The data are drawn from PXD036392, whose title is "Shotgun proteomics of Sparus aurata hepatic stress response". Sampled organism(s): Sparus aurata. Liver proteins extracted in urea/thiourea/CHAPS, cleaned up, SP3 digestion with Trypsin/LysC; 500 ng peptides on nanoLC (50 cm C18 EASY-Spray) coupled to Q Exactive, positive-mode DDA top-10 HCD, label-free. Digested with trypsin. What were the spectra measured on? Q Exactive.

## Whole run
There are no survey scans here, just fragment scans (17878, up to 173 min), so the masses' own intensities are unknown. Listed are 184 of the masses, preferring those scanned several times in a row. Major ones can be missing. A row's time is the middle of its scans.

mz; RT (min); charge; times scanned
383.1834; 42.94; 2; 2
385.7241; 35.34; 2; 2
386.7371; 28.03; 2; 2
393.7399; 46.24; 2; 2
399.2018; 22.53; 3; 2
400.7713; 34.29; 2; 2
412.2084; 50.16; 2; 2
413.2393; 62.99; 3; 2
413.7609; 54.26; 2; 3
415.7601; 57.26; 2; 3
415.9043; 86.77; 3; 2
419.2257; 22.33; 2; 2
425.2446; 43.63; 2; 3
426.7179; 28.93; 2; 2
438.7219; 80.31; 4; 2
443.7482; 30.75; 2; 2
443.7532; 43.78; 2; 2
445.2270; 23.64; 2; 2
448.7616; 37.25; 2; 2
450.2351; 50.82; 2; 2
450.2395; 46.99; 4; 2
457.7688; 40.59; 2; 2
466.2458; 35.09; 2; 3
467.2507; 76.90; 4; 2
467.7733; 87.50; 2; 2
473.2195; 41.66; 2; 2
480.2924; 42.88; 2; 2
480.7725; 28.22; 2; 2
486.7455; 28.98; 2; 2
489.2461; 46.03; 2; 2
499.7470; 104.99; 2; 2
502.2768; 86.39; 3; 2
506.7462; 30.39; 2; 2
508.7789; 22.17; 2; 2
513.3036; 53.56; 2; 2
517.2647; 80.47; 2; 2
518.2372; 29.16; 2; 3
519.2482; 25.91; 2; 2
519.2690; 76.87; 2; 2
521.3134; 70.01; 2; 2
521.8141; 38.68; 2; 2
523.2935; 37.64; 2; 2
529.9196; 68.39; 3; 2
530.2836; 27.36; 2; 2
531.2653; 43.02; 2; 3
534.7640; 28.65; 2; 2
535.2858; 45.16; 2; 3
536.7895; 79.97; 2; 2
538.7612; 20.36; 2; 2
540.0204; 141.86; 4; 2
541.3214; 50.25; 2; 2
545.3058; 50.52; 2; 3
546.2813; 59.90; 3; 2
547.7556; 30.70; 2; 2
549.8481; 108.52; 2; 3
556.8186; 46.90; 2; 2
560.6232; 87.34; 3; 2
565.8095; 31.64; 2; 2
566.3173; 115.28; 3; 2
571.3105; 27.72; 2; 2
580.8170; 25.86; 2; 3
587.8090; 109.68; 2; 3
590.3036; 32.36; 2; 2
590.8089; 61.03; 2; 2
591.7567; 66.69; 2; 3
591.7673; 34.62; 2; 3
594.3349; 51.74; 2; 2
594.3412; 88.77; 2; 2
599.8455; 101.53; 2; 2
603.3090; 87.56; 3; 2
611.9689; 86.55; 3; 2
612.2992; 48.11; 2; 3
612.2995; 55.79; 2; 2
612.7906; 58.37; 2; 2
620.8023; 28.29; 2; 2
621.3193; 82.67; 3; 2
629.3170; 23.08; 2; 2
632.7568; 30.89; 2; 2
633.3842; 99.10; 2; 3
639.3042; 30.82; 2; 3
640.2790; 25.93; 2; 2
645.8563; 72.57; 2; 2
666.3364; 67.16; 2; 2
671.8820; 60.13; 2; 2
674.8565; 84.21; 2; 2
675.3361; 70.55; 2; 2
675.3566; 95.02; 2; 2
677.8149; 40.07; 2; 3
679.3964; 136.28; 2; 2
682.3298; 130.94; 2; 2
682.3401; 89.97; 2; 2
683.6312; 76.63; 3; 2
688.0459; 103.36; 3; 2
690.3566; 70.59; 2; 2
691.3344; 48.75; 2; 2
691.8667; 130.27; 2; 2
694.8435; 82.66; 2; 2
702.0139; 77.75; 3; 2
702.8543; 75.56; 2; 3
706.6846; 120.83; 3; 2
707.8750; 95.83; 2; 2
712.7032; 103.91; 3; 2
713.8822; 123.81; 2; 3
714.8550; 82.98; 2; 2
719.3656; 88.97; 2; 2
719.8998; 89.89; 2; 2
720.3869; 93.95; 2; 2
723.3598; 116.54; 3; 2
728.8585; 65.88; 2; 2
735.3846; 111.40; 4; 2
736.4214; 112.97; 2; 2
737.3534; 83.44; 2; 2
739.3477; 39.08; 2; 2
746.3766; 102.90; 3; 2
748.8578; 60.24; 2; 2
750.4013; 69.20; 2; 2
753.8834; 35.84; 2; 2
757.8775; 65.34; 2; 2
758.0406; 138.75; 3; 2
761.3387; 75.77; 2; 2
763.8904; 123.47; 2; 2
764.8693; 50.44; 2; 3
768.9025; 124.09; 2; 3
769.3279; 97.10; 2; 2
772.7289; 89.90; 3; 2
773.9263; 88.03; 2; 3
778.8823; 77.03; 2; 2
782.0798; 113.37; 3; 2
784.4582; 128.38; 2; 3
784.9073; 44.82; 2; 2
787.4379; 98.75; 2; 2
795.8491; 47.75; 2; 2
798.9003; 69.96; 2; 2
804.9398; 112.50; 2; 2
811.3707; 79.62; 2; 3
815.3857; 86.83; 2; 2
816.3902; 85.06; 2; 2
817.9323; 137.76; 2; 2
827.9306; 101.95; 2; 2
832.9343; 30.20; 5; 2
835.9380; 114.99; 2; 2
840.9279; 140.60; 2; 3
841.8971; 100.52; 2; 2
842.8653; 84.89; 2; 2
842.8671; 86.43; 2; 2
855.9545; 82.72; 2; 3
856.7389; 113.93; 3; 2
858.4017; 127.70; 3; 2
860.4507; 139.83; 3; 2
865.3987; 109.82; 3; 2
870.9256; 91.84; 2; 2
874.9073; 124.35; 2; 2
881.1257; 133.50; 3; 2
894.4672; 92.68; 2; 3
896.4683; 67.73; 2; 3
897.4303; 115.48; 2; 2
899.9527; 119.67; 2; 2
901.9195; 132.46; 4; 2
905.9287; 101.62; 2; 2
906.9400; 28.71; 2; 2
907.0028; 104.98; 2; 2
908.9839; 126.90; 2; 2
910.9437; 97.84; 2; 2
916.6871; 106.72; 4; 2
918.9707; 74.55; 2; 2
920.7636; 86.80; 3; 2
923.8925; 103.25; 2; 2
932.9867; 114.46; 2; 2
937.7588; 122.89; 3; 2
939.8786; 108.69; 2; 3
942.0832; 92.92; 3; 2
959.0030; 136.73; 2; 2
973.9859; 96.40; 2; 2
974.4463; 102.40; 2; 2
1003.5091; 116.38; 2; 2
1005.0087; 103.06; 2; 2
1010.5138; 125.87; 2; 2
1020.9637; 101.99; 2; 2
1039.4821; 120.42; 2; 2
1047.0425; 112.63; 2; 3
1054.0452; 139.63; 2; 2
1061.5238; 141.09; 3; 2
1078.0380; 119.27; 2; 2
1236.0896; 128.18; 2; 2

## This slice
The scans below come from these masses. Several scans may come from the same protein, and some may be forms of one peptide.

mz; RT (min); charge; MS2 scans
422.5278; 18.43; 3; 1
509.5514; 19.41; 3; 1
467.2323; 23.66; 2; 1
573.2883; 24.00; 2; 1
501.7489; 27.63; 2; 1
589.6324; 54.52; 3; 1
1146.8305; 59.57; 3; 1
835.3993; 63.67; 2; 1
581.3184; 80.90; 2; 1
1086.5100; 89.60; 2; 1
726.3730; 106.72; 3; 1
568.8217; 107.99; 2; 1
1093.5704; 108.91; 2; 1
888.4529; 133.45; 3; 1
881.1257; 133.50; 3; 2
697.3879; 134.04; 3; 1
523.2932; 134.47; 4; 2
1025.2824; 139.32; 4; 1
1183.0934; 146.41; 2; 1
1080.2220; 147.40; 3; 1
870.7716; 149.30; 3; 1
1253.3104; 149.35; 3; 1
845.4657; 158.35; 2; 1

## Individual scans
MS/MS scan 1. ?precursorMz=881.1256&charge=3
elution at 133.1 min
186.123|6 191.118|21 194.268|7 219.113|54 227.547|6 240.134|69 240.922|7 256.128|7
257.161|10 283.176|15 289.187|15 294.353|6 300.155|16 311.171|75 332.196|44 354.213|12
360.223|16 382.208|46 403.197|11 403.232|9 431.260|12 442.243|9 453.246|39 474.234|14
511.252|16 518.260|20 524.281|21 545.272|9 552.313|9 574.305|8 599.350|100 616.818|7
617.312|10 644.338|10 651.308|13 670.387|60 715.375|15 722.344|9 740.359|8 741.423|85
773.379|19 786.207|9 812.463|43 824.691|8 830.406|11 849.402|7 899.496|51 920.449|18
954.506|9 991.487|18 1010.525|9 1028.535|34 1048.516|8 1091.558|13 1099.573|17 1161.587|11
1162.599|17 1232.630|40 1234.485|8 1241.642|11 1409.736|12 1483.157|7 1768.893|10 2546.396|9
Rank 1: AFLADPSAFAVAAPAAAAESAAAPAAAAAK
Chance of being right: 0.99
Protein: 60S acidic ribosomal protein P0 (RPLP0, A0A671TJZ8)
Matched peaks:
186.123|6[?] 191.118|21[a(2)] 194.268|7[?] 219.113|54[b(2)] 227.547|6[?] 240.134|69[AAP internal] 240.922|7[?] 256.128|7[PSA internal]
257.161|10[?] 283.176|15[?] 289.187|15[y(3)] 294.353|6[?] 300.155|16[LAD internal] 311.171|75[AAPA internal] 332.196|44[b(3)] 354.213|12[?]
360.223|16[y(4)] 382.208|46[PAAAA internal] 403.197|11[PSAF internal] 403.232|9[b(4)] 431.260|12[y(5)] 442.243|9[?] 453.246|39[PAAAAA internal] 474.234|14[PSAFA internal]
511.252|16[PAAAAE internal] 518.260|20[b(5)] 524.281|21[?] 545.272|9[?] 552.313|9[?] 574.305|8[?] 599.350|100[y(7)] 616.818|7[?]
617.312|10[?] 644.338|10[?] 651.308|13[?] 670.387|60[y(8)] 715.375|15[?] 722.344|9[?] 740.359|8[?] 741.423|85[y(9)]
773.379|19[b(8)] 786.207|9[?] 812.463|43[y(10)] 824.691|8[?] 830.406|11[?] 849.402|7[?] 899.496|51[y(11)] 920.449|18[b(9)]
954.506|9[?] 991.487|18[b(10)] 1010.525|9[y(12)-H2O] 1028.535|34[y(12)] 1048.516|8[?] 1091.558|13[?] 1099.573|17[y(13)] 1161.587|11[b(12)]
1162.599|17[?] 1232.630|40[b(13)] 1234.485|8[?] 1241.642|11[y(15)] 1409.736|12[y(17)] 1483.157|7[?] 1768.893|10[?] 2546.396|9[?]

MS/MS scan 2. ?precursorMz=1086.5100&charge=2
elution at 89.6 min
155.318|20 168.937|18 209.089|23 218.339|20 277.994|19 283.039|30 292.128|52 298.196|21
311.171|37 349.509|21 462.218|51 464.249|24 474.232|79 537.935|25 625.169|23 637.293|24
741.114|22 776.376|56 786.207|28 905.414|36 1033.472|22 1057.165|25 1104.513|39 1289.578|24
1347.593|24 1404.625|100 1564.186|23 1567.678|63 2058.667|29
Rank 1: AGYLSLYGNEAQESNLGEEK
Chance of being right: 0.90
Protein: Cytochrome P450 family 8 subfamily B member 1, tandem duplicate 3 (CYP8B1, A0A671Y8T3)
Matched peaks:
155.318|20[?] 168.937|18[?] 209.089|23[?] 218.339|20[?] 277.994|19[?] 283.039|30[?] 292.128|52[b(3)] 298.196|21[?]
311.171|37[?] 349.509|21[?] 462.218|51[y(4)] 464.249|24[?] 474.232|79[b(5)-H2O] 537.935|25[?] 625.169|23[?] 637.293|24[?]
741.114|22[?] 776.376|56[y(7)] 786.207|28[?] 905.414|36[y(8)] 1033.472|22[y(9)] 1057.165|25[?] 1104.513|39[y(10)] 1289.578|24[?]
1347.593|24[y(12)] 1404.625|100[y(13)] 1564.186|23[?] 1567.678|63[y(14)] 2058.667|29[?]

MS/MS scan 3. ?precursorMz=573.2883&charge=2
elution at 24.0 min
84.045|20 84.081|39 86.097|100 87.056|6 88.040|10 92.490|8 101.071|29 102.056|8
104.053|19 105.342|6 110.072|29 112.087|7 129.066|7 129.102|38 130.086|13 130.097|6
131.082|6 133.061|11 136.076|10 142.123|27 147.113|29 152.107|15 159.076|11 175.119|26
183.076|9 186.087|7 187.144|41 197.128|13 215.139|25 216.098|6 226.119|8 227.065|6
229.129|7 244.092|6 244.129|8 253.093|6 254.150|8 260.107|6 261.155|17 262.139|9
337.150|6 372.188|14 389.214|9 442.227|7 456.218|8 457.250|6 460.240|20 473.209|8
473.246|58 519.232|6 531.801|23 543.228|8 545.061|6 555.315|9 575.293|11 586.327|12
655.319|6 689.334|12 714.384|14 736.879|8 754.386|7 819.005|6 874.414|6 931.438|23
Rank 1: LTGGQNWQNK
Chance of being right: 0.99
Protein: Phosphatidylinositol-binding clathrin assembly protein (si:ch211-200p22.4, A0A671W062)
Matched peaks:
84.045|20[immonium Q-NH3] 84.081|39[immonium K-NH3] 86.097|100[immonium L/I] 87.056|6[immonium N] 88.040|10[?] 92.490|8[?] 101.071|29[immonium Q] 102.056|8[?]
104.053|19[?] 105.342|6[?] 110.072|29[?] 112.087|7[?] 129.066|7[?] 129.102|38[y(1)-H2O] 130.086|13[y(1)-NH3] 130.097|6[?]
131.082|6[?] 133.061|11[?] 136.076|10[?] 142.123|27[?] 147.113|29[y(1)] 152.107|15[?] 159.076|11[?] 175.119|26[?]
183.076|9[?] 186.087|7[?] 187.144|41[a(2)] 197.128|13[b(2)-H2O] 215.139|25[b(2)] 216.098|6[TGG internal] 226.119|8[?] 227.065|6[?]
229.129|7[?] 244.092|6[?] 244.129|8[y(2)-NH3] 253.093|6[?] 254.150|8[b(3)-H2O] 260.107|6[?] 261.155|17[y(2)] 262.139|9[?]
337.150|6[?] 372.188|14[y(3)-NH3] 389.214|9[y(3)] 442.227|7[?] 456.218|8[?] 457.250|6[?] 460.240|20[?] 473.209|8[?]
473.246|58[?] 519.232|6[?] 531.801|23[?] 543.228|8[NWQN internal] 545.061|6[?] 555.315|9[?] 575.293|11[y(4)] 586.327|12[?]
655.319|6[?] 689.334|12[y(5)] 714.384|14[?] 736.879|8[?] 754.386|7[?] 819.005|6[?] 874.414|6[y(7)] 931.438|23[y(8)]

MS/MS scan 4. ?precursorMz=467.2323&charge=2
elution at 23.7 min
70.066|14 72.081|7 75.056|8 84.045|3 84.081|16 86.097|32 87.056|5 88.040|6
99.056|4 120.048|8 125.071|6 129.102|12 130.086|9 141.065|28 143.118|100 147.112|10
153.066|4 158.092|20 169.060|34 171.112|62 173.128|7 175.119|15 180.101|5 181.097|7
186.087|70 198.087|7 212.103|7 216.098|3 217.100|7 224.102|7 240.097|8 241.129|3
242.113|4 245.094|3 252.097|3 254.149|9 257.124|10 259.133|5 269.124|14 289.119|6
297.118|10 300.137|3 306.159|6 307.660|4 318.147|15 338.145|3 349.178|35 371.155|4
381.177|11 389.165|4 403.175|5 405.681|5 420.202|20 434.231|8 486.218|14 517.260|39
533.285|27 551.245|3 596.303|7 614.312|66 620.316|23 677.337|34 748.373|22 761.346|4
Rank 1: ANAGSLNMR
Chance of being right: 0.99
Protein: Glucose-6-phosphate isomerase (GPI, A0A671TGH4)
Matched peaks:
70.066|14[?] 72.081|7[?] 75.056|8[?] 84.045|3[?] 84.081|16[?] 86.097|32[immonium L/I] 87.056|5[immonium N] 88.040|6[?]
99.056|4[?] 120.048|8[?] 125.071|6[?] 129.102|12[?] 130.086|9[?] 141.065|28[?] 143.118|100[?] 147.112|10[?]
153.066|4[?] 158.092|20[a(2)] 169.060|34[b(2)-NH3] 171.112|62[?] 173.128|7[?] 175.119|15[y(1)] 180.101|5[?] 181.097|7[?]
186.087|70[b(2)] 198.087|7[AGS-H2O internal] 212.103|7[?] 216.098|3[AGS internal] 217.100|7[?] 224.102|7[?] 240.097|8[b(3)-NH3] 241.129|3[?]
242.113|4[?] 245.094|3[?] 252.097|3[?] 254.149|9[?] 257.124|10[b(3)] 259.133|5[?] 269.124|14[?] 289.119|6[?]
297.118|10[b(4)-NH3] 300.137|3[?] 306.159|6[y(2)] 307.660|4[?] 318.147|15[?] 338.145|3[?] 349.178|35[?] 371.155|4[?]
381.177|11[?] 389.165|4[?] 403.175|5[y(3)-NH3] 405.681|5[?] 420.202|20[y(3)] 434.231|8[?] 486.218|14[?] 517.260|39[?]
533.285|27[y(4)] 551.245|3[?] 596.303|7[?] 614.312|66[?] 620.316|23[y(5)] 677.337|34[y(6)] 748.373|22[y(7)] 761.346|4[?]

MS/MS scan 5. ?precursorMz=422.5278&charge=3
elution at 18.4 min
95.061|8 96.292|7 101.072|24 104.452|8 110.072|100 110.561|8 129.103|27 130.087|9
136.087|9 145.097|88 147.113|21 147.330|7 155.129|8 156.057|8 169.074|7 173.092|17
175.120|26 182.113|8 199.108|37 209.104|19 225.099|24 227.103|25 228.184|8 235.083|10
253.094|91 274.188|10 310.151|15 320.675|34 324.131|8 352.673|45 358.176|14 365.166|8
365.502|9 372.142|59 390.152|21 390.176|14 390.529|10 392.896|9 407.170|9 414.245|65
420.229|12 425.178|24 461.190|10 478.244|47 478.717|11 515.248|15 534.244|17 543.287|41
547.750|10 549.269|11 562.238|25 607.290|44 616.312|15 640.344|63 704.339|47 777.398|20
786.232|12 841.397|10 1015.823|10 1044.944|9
Rank 1: TAHDHPEGM[Oxidation]VR
Chance of being right: 0.99
Protein: Fetuin B (LOC115591718, A0A671VS13)
Matched peaks:
95.061|8[?] 96.292|7[?] 101.072|24[?] 104.452|8[?] 110.072|100[immonium H] 110.561|8[?] 129.103|27[?] 130.087|9[?]
136.087|9[?] 145.097|88[a(2)] 147.113|21[?] 147.330|7[?] 155.129|8[?] 156.057|8[?] 169.074|7[?] 173.092|17[b(2)]
175.120|26[y(1)] 182.113|8[?] 199.108|37[?] 209.104|19[?] 225.099|24[?] 227.103|25[?] 228.184|8[?] 235.083|10[?]
253.094|91[?] 274.188|10[y(2)] 310.151|15[b(3)] 320.675|34[y(6)-CH4SO^2+] 324.131|8[AHD internal] 352.673|45[y(6)^2+] 358.176|14[?] 365.166|8[y(9)^3+]
365.502|9[y(9)^3+ iso1] 372.142|59[?] 390.152|21[HDH internal] 390.176|14[?] 390.529|10[?] 392.896|9[?] 407.170|9[b(4)-H2O] 414.245|65[y(4)-CH4SO]
420.229|12[?] 425.178|24[b(4)] 461.190|10[AHDH internal] 478.244|47[y(4)] 478.717|11[y(8)^2+] 515.248|15[?] 534.244|17[a(5)] 543.287|41[y(5)-CH4SO]
547.750|10[?] 549.269|11[?] 562.238|25[b(5)] 607.290|44[y(5)] 616.312|15[?] 640.344|63[y(6)-CH4SO] 704.339|47[y(6)] 777.398|20[y(7)-CH4SO]
786.232|12[?] 841.397|10[y(7)] 1015.823|10[?] 1044.944|9[?]

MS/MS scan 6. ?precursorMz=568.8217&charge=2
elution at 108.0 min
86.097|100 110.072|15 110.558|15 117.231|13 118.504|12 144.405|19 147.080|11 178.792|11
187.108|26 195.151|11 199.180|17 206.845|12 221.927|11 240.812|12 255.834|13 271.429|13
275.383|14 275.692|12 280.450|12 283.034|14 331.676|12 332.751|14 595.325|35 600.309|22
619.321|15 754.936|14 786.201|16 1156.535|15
Rank 1: VSIIEPGFFK
Chance of being right: 0.60
Protein: Retinol dehydrogenase 1 (rdh1, A0A671YT31), if the peptide is right
Matched peaks:
86.097|100[immonium L/I] 110.072|15[?] 110.558|15[?] 117.231|13[?] 118.504|12[?] 144.405|19[?] 147.080|11[?] 178.792|11[?]
187.108|26[b(2)] 195.151|11[?] 199.180|17[?] 206.845|12[?] 221.927|11[?] 240.812|12[?] 255.834|13[?] 271.429|13[?]
275.383|14[?] 275.692|12[?] 280.450|12[?] 283.034|14[?] 331.676|12[?] 332.751|14[?] 595.325|35[y(5)] 600.309|22[?]
619.321|15[?] 754.936|14[?] 786.201|16[?] 1156.535|15[?]

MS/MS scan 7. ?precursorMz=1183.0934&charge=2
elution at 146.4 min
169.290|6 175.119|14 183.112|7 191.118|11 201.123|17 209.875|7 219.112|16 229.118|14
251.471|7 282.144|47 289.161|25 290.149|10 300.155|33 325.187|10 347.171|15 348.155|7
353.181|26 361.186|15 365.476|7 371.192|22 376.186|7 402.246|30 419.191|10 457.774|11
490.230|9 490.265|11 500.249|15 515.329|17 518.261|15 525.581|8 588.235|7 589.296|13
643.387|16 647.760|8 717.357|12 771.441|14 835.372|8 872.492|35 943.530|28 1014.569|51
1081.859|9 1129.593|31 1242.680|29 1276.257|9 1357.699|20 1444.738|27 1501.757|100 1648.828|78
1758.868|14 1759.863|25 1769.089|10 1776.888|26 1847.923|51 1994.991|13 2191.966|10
Rank 1: EVAAFAQFGSDLDAATQQLLNR
Chance of being right: 0.99
Protein: ATP synthase subunit alpha (ATP5F1A, A0A671TQ15)
Matched peaks:
169.290|6[?] 175.119|14[y(1)] 183.112|7[?] 191.118|11[AF-CO internal] 201.123|17[a(2)] 209.875|7[?] 219.112|16[AF internal] 229.118|14[b(2)]
251.471|7[?] 282.144|47[b(3)-H2O] 289.161|25[y(2)] 290.149|10[AAF internal] 300.155|33[b(3)] 325.187|10[?] 347.171|15[FAQ internal] 348.155|7[?]
353.181|26[b(4)-H2O] 361.186|15[AAFA internal] 365.476|7[?] 371.192|22[b(4)] 376.186|7[?] 402.246|30[y(3)] 419.191|10[?] 457.774|11[?]
490.230|9[?] 490.265|11[a(5)] 500.249|15[b(5)-H2O] 515.329|17[y(4)] 518.261|15[b(5)] 525.581|8[?] 588.235|7[?] 589.296|13[b(6)]
643.387|16[y(5)] 647.760|8[?] 717.357|12[b(7)] 771.441|14[y(6)] 835.372|8[?] 872.492|35[y(7)] 943.530|28[y(8)] 1014.569|51[y(9)]
1081.859|9[?] 1129.593|31[y(10)] 1242.680|29[y(11)] 1276.257|9[?] 1357.699|20[y(12)] 1444.738|27[y(13)] 1501.757|100[y(14)] 1648.828|78[y(15)]
1758.868|14[y(16)-H2O] 1759.863|25[y(16)-NH3] 1769.089|10[?] 1776.888|26[y(16)] 1847.923|51[y(17)] 1994.991|13[y(18)] 2191.966|10[?]

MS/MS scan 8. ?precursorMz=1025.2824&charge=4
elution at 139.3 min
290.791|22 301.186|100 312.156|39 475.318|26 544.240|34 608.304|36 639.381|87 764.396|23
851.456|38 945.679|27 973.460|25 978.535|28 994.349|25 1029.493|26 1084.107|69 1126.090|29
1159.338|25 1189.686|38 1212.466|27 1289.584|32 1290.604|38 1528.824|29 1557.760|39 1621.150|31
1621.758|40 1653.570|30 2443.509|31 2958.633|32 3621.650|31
Rank 1: MLPAM[Oxidation]DRPM[Oxidation]TLPSFPDVPAGGPEVGVTLPLKPDPQIPGK
Chance of being right: 0.20
Alternatives: M[Oxidation]LPAMDRPM[Oxidation]TLPSFPDVPAGGPEVGVTLPLKPDPQIPGK (confidence 0.20); M[Oxidation]LPAM[Oxidation]DRPMTLPSFPDVPAGGPEVGVTLPLKPDPQIPGK (confidence 0.15)
The doubt is over which residue is modified.
Protein: Fetuin B (LOC115591718, A0A671VS13), if the peptide is right
Matched peaks (top candidate):
290.791|22[?] 301.186|100[y(3)] 312.156|39[PDV internal] 475.318|26[?] 544.240|34[PSFPD internal] 608.304|36[?] 639.381|87[y(6)] 764.396|23[?]
851.456|38[y(8)] 945.679|27[?] 973.460|25[?] 978.535|28[?] 994.349|25[?] 1029.493|26[?] 1084.107|69[y(22)^2+] 1126.090|29[?]
1159.338|25[?] 1189.686|38[y(11)] 1212.466|27[?] 1289.584|32[b(11)] 1290.604|38[?] 1528.824|29[?] 1557.760|39[?] 1621.150|31[?]
1621.758|40[?] 1653.570|30[?] 2443.509|31[?] 2958.633|32[?] 3621.650|31[?]

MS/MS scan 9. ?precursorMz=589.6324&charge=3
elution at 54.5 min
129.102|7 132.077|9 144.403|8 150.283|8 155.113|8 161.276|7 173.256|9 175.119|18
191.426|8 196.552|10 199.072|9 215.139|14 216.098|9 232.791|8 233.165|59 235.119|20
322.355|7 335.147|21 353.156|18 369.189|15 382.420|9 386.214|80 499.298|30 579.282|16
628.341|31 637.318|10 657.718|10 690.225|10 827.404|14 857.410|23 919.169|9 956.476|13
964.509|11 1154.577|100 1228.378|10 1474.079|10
Rank 1: LFSQHPTVNDELPNR
Chance of being right: 0.99
Protein: Flavin-containing monooxygenase (LOC115592073, A0A671V0K1)
Matched peaks:
129.102|7[?] 132.077|9[?] 144.403|8[?] 150.283|8[?] 155.113|8[?] 161.276|7[?] 173.256|9[?] 175.119|18[y(1)]
191.426|8[?] 196.552|10[?] 199.072|9[?] 215.139|14[?] 216.098|9[SQ internal] 232.791|8[?] 233.165|59[a(2)] 235.119|20[HP internal]
322.355|7[?] 335.147|21[SQH-H2O internal] 353.156|18[SQH internal] 369.189|15[y(3)-NH3] 382.420|9[?] 386.214|80[y(3)] 499.298|30[y(4)] 579.282|16[?]
628.341|31[y(5)] 637.318|10[y(11)-H2O^2+] 657.718|10[?] 690.225|10[?] 827.404|14[y(14)^2+] 857.410|23[y(7)] 919.169|9[?] 956.476|13[y(8)]
964.509|11[?] 1154.577|100[y(10)] 1228.378|10[?] 1474.079|10[?]

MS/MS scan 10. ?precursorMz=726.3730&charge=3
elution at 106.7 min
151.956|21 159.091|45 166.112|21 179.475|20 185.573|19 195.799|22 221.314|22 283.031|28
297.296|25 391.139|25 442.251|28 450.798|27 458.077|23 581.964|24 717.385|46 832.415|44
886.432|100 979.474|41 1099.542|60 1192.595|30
Rank 1: RGTGGVDTAAVGGVFDISNLDR
Chance of being right: 0.90
Protein: Creatine kinase U-type, mitochondrial (CKMT1A, A0A671XXI4)
Matched peaks:
151.956|21[?] 159.091|45[?] 166.112|21[?] 179.475|20[?] 185.573|19[?] 195.799|22[?] 221.314|22[?] 283.031|28[?]
297.296|25[?] 391.139|25[?] 442.251|28[?] 450.798|27[?] 458.077|23[?] 581.964|24[?] 717.385|46[y(6)] 832.415|44[y(7)]
886.432|100[b(10)] 979.474|41[y(8)] 1099.542|60[b(13)] 1192.595|30[y(11)]

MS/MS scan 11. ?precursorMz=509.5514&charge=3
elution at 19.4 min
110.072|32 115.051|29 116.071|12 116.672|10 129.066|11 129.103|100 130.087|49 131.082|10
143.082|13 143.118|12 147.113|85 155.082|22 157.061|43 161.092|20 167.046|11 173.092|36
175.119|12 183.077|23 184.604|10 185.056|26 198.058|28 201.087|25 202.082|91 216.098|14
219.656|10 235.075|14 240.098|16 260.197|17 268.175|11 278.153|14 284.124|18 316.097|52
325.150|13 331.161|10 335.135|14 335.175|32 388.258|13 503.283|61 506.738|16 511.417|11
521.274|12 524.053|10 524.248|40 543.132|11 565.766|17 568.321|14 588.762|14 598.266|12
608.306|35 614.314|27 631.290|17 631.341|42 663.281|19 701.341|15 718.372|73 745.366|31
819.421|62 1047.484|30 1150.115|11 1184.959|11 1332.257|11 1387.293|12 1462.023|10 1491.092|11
Rank 1: SNMM[Oxidation]SSQHSSVGMK
Chance of being right: 0.85
Alternatives: SNM[Oxidation]MSSQHSSVGMK (confidence 0.15)
The doubt is over which residue is modified.
Protein: VAMP (vesicle-associated membrane protein)-associated protein B and C (VAPB, A0A671TZ46)
Matched peaks (top candidate):
110.072|32[immonium H] 115.051|29[?] 116.071|12[?] 116.672|10[?] 129.066|11[?] 129.103|100[y(1)-H2O] 130.087|49[y(1)-NH3] 131.082|10[?]
143.082|13[?] 143.118|12[?] 147.113|85[y(1)] 155.082|22[?] 157.061|43[?] 161.092|20[?] 167.046|11[?] 173.092|36[?]
175.119|12[?] 183.077|23[?] 184.604|10[?] 185.056|26[b(2)-NH3] 198.058|28[?] 201.087|25[?] 202.082|91[b(2)] 216.098|14[?]
219.656|10[?] 235.075|14[?] 240.098|16[?] 260.197|17[?] 268.175|11[?] 278.153|14[y(2)] 284.124|18[?] 316.097|52[b(3)-NH3]
325.150|13[?] 331.161|10[SSVG internal] 335.135|14[?] 335.175|32[y(3)] 388.258|13[?] 503.283|61[?] 506.738|16[?] 511.417|11[?]
521.274|12[y(5)] 524.053|10[?] 524.248|40[y(10)^2+] 543.132|11[?] 565.766|17[?] 568.321|14[?] 588.762|14[y(11)-H2O^2+] 598.266|12[?]
608.306|35[y(6)] 614.314|27[?] 631.290|17[y(12)-CH4SO^2+] 631.341|42[?] 663.281|19[y(12)^2+] 701.341|15[?] 718.372|73[?] 745.366|31[y(7)]
819.421|62[?] 1047.484|30[y(10)] 1150.115|11[?] 1184.959|11[?] 1332.257|11[?] 1387.293|12[?] 1462.023|10[?] 1491.092|11[?]

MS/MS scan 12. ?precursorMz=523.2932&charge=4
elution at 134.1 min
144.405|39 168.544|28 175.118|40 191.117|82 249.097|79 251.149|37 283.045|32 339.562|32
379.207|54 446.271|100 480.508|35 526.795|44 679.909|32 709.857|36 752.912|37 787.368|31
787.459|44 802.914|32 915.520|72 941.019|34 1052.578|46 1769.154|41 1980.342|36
Rank 1: AFLQHILSQHQDLLSAIR
Chance of being right: 0.90
Protein: ATP synthase subunit alpha (ATP5F1A, A0A671TQ15)
Matched peaks:
144.405|39[?] 168.544|28[?] 175.118|40[y(1)] 191.117|82[a(2)] 249.097|79[?] 251.149|37[HI internal] 283.045|32[?] 339.562|32[?]
379.207|54[LQH internal] 446.271|100[y(4)] 480.508|35[?] 526.795|44[y(9)^2+] 679.909|32[?] 709.857|36[b(12)^2+] 752.912|37[?] 787.368|31[?]
787.459|44[y(7)] 802.914|32[?] 915.520|72[y(8)] 941.019|34[?] 1052.578|46[y(9)] 1769.154|41[?] 1980.342|36[?]

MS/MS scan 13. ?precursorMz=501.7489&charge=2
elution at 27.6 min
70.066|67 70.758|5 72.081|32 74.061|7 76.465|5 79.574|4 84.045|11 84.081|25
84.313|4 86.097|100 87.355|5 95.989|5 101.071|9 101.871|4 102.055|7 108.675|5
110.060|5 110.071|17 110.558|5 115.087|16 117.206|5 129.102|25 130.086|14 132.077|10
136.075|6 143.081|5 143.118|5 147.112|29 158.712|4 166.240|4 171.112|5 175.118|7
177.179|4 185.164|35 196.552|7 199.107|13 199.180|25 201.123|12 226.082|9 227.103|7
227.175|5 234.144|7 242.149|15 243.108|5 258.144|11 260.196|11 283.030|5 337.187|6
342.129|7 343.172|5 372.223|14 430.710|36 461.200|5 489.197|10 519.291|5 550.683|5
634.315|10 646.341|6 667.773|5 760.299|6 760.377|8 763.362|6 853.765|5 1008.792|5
Rank 1: AAPEDFPQK
Chance of being right: 0.99
Protein: Transducin beta like 2 (TBL2, A0A671YB65)
Matched peaks:
70.066|67[immonium P] 70.758|5[?] 72.081|32[?] 74.061|7[?] 76.465|5[?] 79.574|4[?] 84.045|11[immonium E-H2O] 84.081|25[immonium K-NH3]
84.313|4[?] 86.097|100[?] 87.355|5[?] 95.989|5[?] 101.071|9[immonium Q] 101.871|4[?] 102.055|7[immonium E] 108.675|5[?]
110.060|5[?] 110.071|17[?] 110.558|5[?] 115.087|16[a(2)] 117.206|5[?] 129.102|25[y(1)-H2O] 130.086|14[y(1)-NH3] 132.077|10[?]
136.075|6[?] 143.081|5[b(2)] 143.118|5[?] 147.112|29[y(1)] 158.712|4[?] 166.240|4[?] 171.112|5[?] 175.118|7[?]
177.179|4[?] 185.164|35[?] 196.552|7[?] 199.107|13[?] 199.180|25[?] 201.123|12[?] 226.082|9[?] 227.103|7[?]
227.175|5[?] 234.144|7[?] 242.149|15[?] 243.108|5[?] 258.144|11[y(2)-NH3] 260.196|11[?] 283.030|5[?] 337.187|6[?]
342.129|7[PED internal] 343.172|5[?] 372.223|14[y(3)] 430.710|36[y(7)^2+] 461.200|5[?] 489.197|10[PEDF internal] 519.291|5[y(4)] 550.683|5[?]
634.315|10[y(5)] 646.341|6[?] 667.773|5[?] 760.299|6[?] 760.377|8[?] 763.362|6[y(6)] 853.765|5[?] 1008.792|5[?]

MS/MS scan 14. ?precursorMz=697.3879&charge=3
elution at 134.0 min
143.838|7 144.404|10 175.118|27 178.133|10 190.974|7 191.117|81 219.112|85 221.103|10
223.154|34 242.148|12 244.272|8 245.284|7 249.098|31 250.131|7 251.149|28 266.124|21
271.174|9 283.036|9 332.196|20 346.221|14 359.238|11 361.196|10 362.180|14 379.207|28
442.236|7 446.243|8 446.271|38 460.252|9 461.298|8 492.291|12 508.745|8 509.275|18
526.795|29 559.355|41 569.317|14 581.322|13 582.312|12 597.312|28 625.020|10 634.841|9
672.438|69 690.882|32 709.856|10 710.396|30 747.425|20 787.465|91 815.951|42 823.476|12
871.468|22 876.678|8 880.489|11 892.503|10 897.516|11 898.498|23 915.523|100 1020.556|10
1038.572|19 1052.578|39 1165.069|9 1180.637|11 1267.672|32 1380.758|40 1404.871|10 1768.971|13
The same neutral mass as scan 12, at another charge and at about the same time. The peaks in common include scan 12's b(12)^2+, y(1), y(4), y(7), y(8), y(9) and y(9)^2+.
Rank 1: AFLQHILSQHQDLLSAIR
Chance of being right: 0.99
Protein: ATP synthase subunit alpha (ATP5F1A, A0A671TQ15)
Matched peaks:
143.838|7[?] 144.404|10[?] 175.118|27[y(1)] 178.133|10[?] 190.974|7[?] 191.117|81[a(2)] 219.112|85[b(2)] 221.103|10[?]
223.154|34[HI-CO internal] 242.148|12[LQ internal] 244.272|8[?] 245.284|7[?] 249.098|31[?] 250.131|7[?] 251.149|28[HI internal] 266.124|21[QH internal]
271.174|9[y(2)-NH3] 283.036|9[?] 332.196|20[b(3)] 346.221|14[?] 359.238|11[y(3)] 361.196|10[?] 362.180|14[?] 379.207|28[LQH internal]
442.236|7[?] 446.243|8[?] 446.271|38[y(4)] 460.252|9[b(4)] 461.298|8[?] 492.291|12[LQHI internal] 508.745|8[?] 509.275|18[?]
526.795|29[y(9)^2+] 559.355|41[y(5)] 569.317|14[a(5)] 581.322|13[?] 582.312|12[y(10)-NH3^2+] 597.312|28[b(5)] 625.020|10[?] 634.841|9[?]
672.438|69[y(6)] 690.882|32[y(12)^2+] 709.856|10[b(12)^2+] 710.396|30[b(6)] 747.425|20[y(13)^2+] 787.465|91[y(7)] 815.951|42[y(14)^2+] 823.476|12[b(7)]
871.468|22[y(15)-NH3^2+] 876.678|8[?] 880.489|11[?] 892.503|10[b(8)-H2O] 897.516|11[y(8)-H2O] 898.498|23[y(8)-NH3] 915.523|100[y(8)] 1020.556|10[b(9)-H2O]
1038.572|19[b(9)] 1052.578|39[y(9)] 1165.069|9[?] 1180.637|11[y(10)] 1267.672|32[y(11)] 1380.758|40[y(12)] 1404.871|10[?] 1768.971|13[?]

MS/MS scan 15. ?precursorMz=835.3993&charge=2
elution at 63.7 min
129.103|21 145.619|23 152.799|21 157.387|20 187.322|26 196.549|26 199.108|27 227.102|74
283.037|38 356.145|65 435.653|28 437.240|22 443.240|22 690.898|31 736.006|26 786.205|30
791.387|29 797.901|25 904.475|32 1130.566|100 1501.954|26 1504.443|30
Rank 1: [Acetyl]-AAPEEPELSQAQTEK
Chance of being right: 0.60
Protein: FAS-associated factor 2 (FAF2, A0A671Z3C9), if the peptide is right
Matched peaks:
129.103|21[y(1)-H2O] 145.619|23[?] 152.799|21[?] 157.387|20[?] 187.322|26[?] 196.549|26[?] 199.108|27[?] 227.102|74[?]
283.037|38[?] 356.145|65[PEE internal] 435.653|28[?] 437.240|22[?] 443.240|22[?] 690.898|31[?] 736.006|26[?] 786.205|30[?]
791.387|29[y(7)] 797.901|25[?] 904.475|32[y(8)] 1130.566|100[y(10)] 1501.954|26[?] 1504.443|30[?]

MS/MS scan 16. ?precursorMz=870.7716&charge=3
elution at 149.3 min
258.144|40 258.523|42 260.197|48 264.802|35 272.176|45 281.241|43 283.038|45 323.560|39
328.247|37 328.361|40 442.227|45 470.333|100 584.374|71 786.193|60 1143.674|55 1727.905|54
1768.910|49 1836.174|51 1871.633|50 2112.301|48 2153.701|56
Rank 1: TVGMVAGDEESYEVFADLLNPIIK
Chance of being right: 0.60
Protein: Creatine kinase U-type, mitochondrial (CKMT1A, A0A671XXI4), if the peptide is right
Matched peaks:
258.144|40[b(3)] 258.523|42[?] 260.197|48[y(2)] 264.802|35[?] 272.176|45[?] 281.241|43[?] 283.038|45[?] 323.560|39[?]
328.247|37[?] 328.361|40[?] 442.227|45[?] 470.333|100[y(4)] 584.374|71[y(5)] 786.193|60[?] 1143.674|55[y(10)] 1727.905|54[?]
1768.910|49[?] 1836.174|51[?] 1871.633|50[?] 2112.301|48[?] 2153.701|56[?]

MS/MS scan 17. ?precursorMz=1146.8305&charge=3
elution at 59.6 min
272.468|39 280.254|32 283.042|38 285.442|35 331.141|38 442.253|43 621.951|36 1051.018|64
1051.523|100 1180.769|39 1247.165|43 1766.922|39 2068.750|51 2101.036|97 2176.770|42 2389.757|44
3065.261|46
Rank 1: unidentified

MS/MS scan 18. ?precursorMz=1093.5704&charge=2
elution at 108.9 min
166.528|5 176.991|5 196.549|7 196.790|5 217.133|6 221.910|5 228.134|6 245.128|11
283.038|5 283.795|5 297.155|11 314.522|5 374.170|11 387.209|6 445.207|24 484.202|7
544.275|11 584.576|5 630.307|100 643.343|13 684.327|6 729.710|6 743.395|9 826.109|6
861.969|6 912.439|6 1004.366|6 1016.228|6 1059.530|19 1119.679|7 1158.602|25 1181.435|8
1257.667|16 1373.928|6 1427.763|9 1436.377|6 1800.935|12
Rank 1: INSAPFEAVVVTNTIPQEEK
Chance of being right: 0.90
Protein: ribose-phosphate diphosphokinase (LOC115577330, A0A671XCG2)
Matched peaks:
166.528|5[?] 176.991|5[?] 196.549|7[?] 196.790|5[?] 217.133|6[PF-CO internal] 221.910|5[?] 228.134|6[b(2)] 245.128|11[PF internal]
283.038|5[?] 283.795|5[?] 297.155|11[b(3)-H2O] 314.522|5[?] 374.170|11[PFE internal] 387.209|6[?] 445.207|24[APFE internal] 484.202|7[PQEE internal]
544.275|11[PFEAV internal] 584.576|5[?] 630.307|100[y(5)] 643.343|13[PFEAVV internal] 684.327|6[?] 729.710|6[?] 743.395|9[y(6)] 826.109|6[?]
861.969|6[?] 912.439|6[b(9)-NH3] 1004.366|6[?] 1016.228|6[?] 1059.530|19[y(9)] 1119.679|7[?] 1158.602|25[y(10)] 1181.435|8[?]
1257.667|16[y(11)] 1373.928|6[?] 1427.763|9[y(13)] 1436.377|6[?] 1800.935|12[y(16)]

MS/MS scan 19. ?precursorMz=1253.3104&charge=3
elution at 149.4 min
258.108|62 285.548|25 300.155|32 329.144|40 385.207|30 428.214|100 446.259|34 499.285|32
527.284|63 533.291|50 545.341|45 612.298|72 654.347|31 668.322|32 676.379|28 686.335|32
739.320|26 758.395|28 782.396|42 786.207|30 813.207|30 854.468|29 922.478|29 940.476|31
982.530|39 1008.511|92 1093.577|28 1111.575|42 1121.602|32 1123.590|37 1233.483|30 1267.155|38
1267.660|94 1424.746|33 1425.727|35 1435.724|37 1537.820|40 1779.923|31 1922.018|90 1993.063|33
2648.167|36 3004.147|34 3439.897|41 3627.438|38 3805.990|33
Rank 1: VAEQVGIDQGDIPDLSQAPSSLLEALEQHLASLEGK
Chance of being right: 0.90
Protein: Phosphatidylinositol-binding clathrin assembly protein (si:ch211-200p22.4, A0A671W062)
Matched peaks:
258.108|62[?] 285.548|25[?] 300.155|32[b(3)] 329.144|40[AEQ internal] 385.207|30[VGID internal] 428.214|100[b(4)] 446.259|34[y(4)] 499.285|32[a(5)]
527.284|63[b(5)] 533.291|50[y(5)] 545.341|45[?] 612.298|72[PDLSQA internal] 654.347|31[?] 668.322|32[?] 676.379|28[?] 686.335|32[?]
739.320|26[?] 758.395|28[?] 782.396|42[?] 786.207|30[?] 813.207|30[?] 854.468|29[y(8)] 922.478|29[b(9)-H2O] 940.476|31[b(9)]
982.530|39[y(9)] 1008.511|92[?] 1093.577|28[y(10)-H2O] 1111.575|42[y(10)] 1121.602|32[?] 1123.590|37[?] 1233.483|30[?] 1267.155|38[y(24)^2+]
1267.660|94[y(24)^2+ iso1] 1424.746|33[y(13)] 1425.727|35[?] 1435.724|37[?] 1537.820|40[y(14)] 1779.923|31[?] 1922.018|90[y(18)] 1993.063|33[y(19)]
2648.167|36[?] 3004.147|34[?] 3439.897|41[?] 3627.438|38[?] 3805.990|33[?]

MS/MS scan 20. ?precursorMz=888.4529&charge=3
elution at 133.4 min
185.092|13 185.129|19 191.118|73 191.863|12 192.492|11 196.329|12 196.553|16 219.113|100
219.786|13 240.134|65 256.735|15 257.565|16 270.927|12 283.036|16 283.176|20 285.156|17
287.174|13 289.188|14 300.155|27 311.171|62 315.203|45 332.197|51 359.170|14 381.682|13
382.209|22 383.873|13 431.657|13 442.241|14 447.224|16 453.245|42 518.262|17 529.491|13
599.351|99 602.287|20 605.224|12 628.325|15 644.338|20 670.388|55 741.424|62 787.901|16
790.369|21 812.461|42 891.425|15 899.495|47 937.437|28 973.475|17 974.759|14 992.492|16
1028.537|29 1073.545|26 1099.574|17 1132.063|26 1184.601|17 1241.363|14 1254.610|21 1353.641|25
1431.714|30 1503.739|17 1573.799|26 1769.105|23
Rank 1: no peptide assigned

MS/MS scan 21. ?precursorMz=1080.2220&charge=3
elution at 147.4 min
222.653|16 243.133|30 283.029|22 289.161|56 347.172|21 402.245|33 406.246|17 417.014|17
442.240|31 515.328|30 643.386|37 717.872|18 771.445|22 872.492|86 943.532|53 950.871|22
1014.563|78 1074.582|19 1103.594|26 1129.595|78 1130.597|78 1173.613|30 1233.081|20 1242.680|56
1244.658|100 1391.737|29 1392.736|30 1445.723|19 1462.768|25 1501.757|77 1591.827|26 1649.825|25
Relative to scan 7, this peptide measures about 873.47 Da heavier. The peaks in common include scan 7's y(5), y(6), y(7), y(8), y(9), y(10), y(11) and y(14). Shifted by that mass: scan 7's b(3) to 1173.613 (b(10) here), b(4) to 1244.658 (b(11) here), b(5) to 1391.737 (b(12) here), b(6) to 1462.768 (b(13) here).
Rank 1: LELAQYREVAAFAQFGSDLDAATQQLLNR
Chance of being right: 0.99
Protein: ATP synthase subunit alpha (ATP5F1A, A0A671TQ15)
Matched peaks:
222.653|16[?] 243.133|30[b(2)] 283.029|22[?] 289.161|56[y(2)] 347.172|21[FAQ internal] 402.245|33[y(3)] 406.246|17[?] 417.014|17[?]
442.240|31[?] 515.328|30[y(4)] 643.386|37[y(5)] 717.872|18[?] 771.445|22[y(6)] 872.492|86[y(7)] 943.532|53[y(8)] 950.871|22[?]
1014.563|78[y(9)] 1074.582|19[?] 1103.594|26[?] 1129.595|78[y(10)] 1130.597|78[y(10) iso1] 1173.613|30[b(10)] 1233.081|20[?] 1242.680|56[y(11)]
1244.658|100[b(11)] 1391.737|29[b(12)] 1392.736|30[b(12) iso1] 1445.723|19[?] 1462.768|25[b(13)] 1501.757|77[y(14)] 1591.827|26[?] 1649.825|25[?]

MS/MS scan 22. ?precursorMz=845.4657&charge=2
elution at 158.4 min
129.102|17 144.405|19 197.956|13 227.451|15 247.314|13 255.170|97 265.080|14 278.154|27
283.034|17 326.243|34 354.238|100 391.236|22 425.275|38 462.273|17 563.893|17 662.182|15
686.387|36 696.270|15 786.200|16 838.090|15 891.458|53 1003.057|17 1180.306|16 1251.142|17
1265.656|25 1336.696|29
Rank 1: [Formyl]-ILVANFLAQTEALMK
Chance of being right: 0.90
Protein: Glucose-6-phosphate isomerase (GPI, A0A671TGH4)
Matched peaks:
129.102|17[y(1)-H2O] 144.405|19[?] 197.956|13[?] 227.451|15[?] 247.314|13[?] 255.170|97[b(2)] 265.080|14[?] 278.154|27[y(2)]
283.034|17[?] 326.243|34[a(3)] 354.238|100[b(3)] 391.236|22[y(3)] 425.275|38[b(4)] 462.273|17[y(4)] 563.893|17[?] 662.182|15[?]
686.387|36[b(6)] 696.270|15[?] 786.200|16[?] 838.090|15[?] 891.458|53[y(8)] 1003.057|17[?] 1180.306|16[?] 1251.142|17[?]
1265.656|25[y(11)] 1336.696|29[y(12)]

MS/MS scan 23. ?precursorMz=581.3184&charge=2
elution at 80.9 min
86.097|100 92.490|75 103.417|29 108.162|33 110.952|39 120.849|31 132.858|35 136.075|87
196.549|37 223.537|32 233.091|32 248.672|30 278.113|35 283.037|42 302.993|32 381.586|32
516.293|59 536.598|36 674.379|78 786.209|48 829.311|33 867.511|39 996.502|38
Rank 1: YNPIGESILR
Chance of being right: 0.50
Protein: AMP deaminase (AMPD2, A0A671TWI6), if the peptide is right
Matched peaks:
86.097|100[immonium L/I] 92.490|75[?] 103.417|29[?] 108.162|33[?] 110.952|39[?] 120.849|31[?] 132.858|35[?] 136.075|87[immonium Y]
196.549|37[?] 223.537|32[?] 233.091|32[?] 248.672|30[?] 278.113|35[b(2)] 283.037|42[?] 302.993|32[?] 381.586|32[?]
516.293|59[?] 536.598|36[?] 674.379|78[y(6)] 786.209|48[?] 829.311|33[?] 867.511|39[?] 996.502|38[?]

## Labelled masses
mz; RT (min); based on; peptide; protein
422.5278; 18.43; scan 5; TAHDHPEGM[Oxidation]VR; Fetuin B (A0A671VS13)
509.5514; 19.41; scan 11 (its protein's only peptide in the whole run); SNMM[Oxidation]SSQHSSVGMK (site uncertain); VAPB (rests on one peptide)
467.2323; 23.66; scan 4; ANAGSLNMR; GPI
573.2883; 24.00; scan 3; LTGGQNWQNK; si:ch211-200p22.4
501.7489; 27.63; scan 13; AAPEDFPQK; TBL2
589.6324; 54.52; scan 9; LFSQHPTVNDELPNR; Flavin-containing monooxygenase (A0A671V0K1)
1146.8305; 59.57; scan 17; unknown; -
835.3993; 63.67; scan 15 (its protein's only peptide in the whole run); [Acetyl]-AAPEEPELSQAQTEK (uncertain); FAF2, if the peptide is right (rests on one peptide)
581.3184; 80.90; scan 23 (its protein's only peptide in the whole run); YNPIGESILR (only a guess); AMPD2, if the peptide is right (rests on one peptide)
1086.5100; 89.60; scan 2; AGYLSLYGNEAQESNLGEEK; CYP8B1
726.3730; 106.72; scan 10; RGTGGVDTAAVGGVFDISNLDR; CKMT1A
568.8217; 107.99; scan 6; VSIIEPGFFK (uncertain); rdh1, if the peptide is right
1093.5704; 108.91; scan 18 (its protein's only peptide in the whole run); INSAPFEAVVVTNTIPQEEK; ribose-phosphate diphosphokinase (A0A671XCG2) (rests on one peptide)
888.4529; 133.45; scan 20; unknown; -
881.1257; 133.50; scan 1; AFLADPSAFAVAAPAAAAESAAAPAAAAAK; RPLP0
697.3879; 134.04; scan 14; AFLQHILSQHQDLLSAIR; ATP5F1A
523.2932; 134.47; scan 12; AFLQHILSQHQDLLSAIR; ATP5F1A
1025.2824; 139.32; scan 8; MLPAM[Oxidation]DRPM[Oxidation]TLPSFPDVPAGGPEVGVTLPLKPDPQIPGK (only a guess); Fetuin B (A0A671VS13), if the peptide is right
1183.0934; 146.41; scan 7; EVAAFAQFGSDLDAATQQLLNR; ATP5F1A
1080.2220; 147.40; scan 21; LELAQYREVAAFAQFGSDLDAATQQLLNR; ATP5F1A
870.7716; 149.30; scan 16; TVGMVAGDEESYEVFADLLNPIIK (uncertain); CKMT1A, if the peptide is right
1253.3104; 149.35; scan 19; VAEQVGIDQGDIPDLSQAPSSLLEALEQHLASLEGK; si:ch211-200p22.4
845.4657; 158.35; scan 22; [Formyl]-ILVANFLAQTEALMK; GPI

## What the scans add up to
- Scans 3 and 19: 2 peptides of Phosphatidylinositol-binding clathrin assembly protein (si:ch211-200p22.4, A0A671W062). These scans cover residues 253-288 and 531-540 of its 632 residues.
- Scans 4 and 22: 2 peptides of Glucose-6-phosphate isomerase (GPI, A0A671TGH4). These scans cover residues 18-26 and 427-441 of its 557 residues.
- Scans 7, 12, 14 and 21: 3 peptides of ATP synthase subunit alpha (ATP5F1A, A0A671TQ15). These scans cover residues 444-472 and 519-536 of its 561 residues.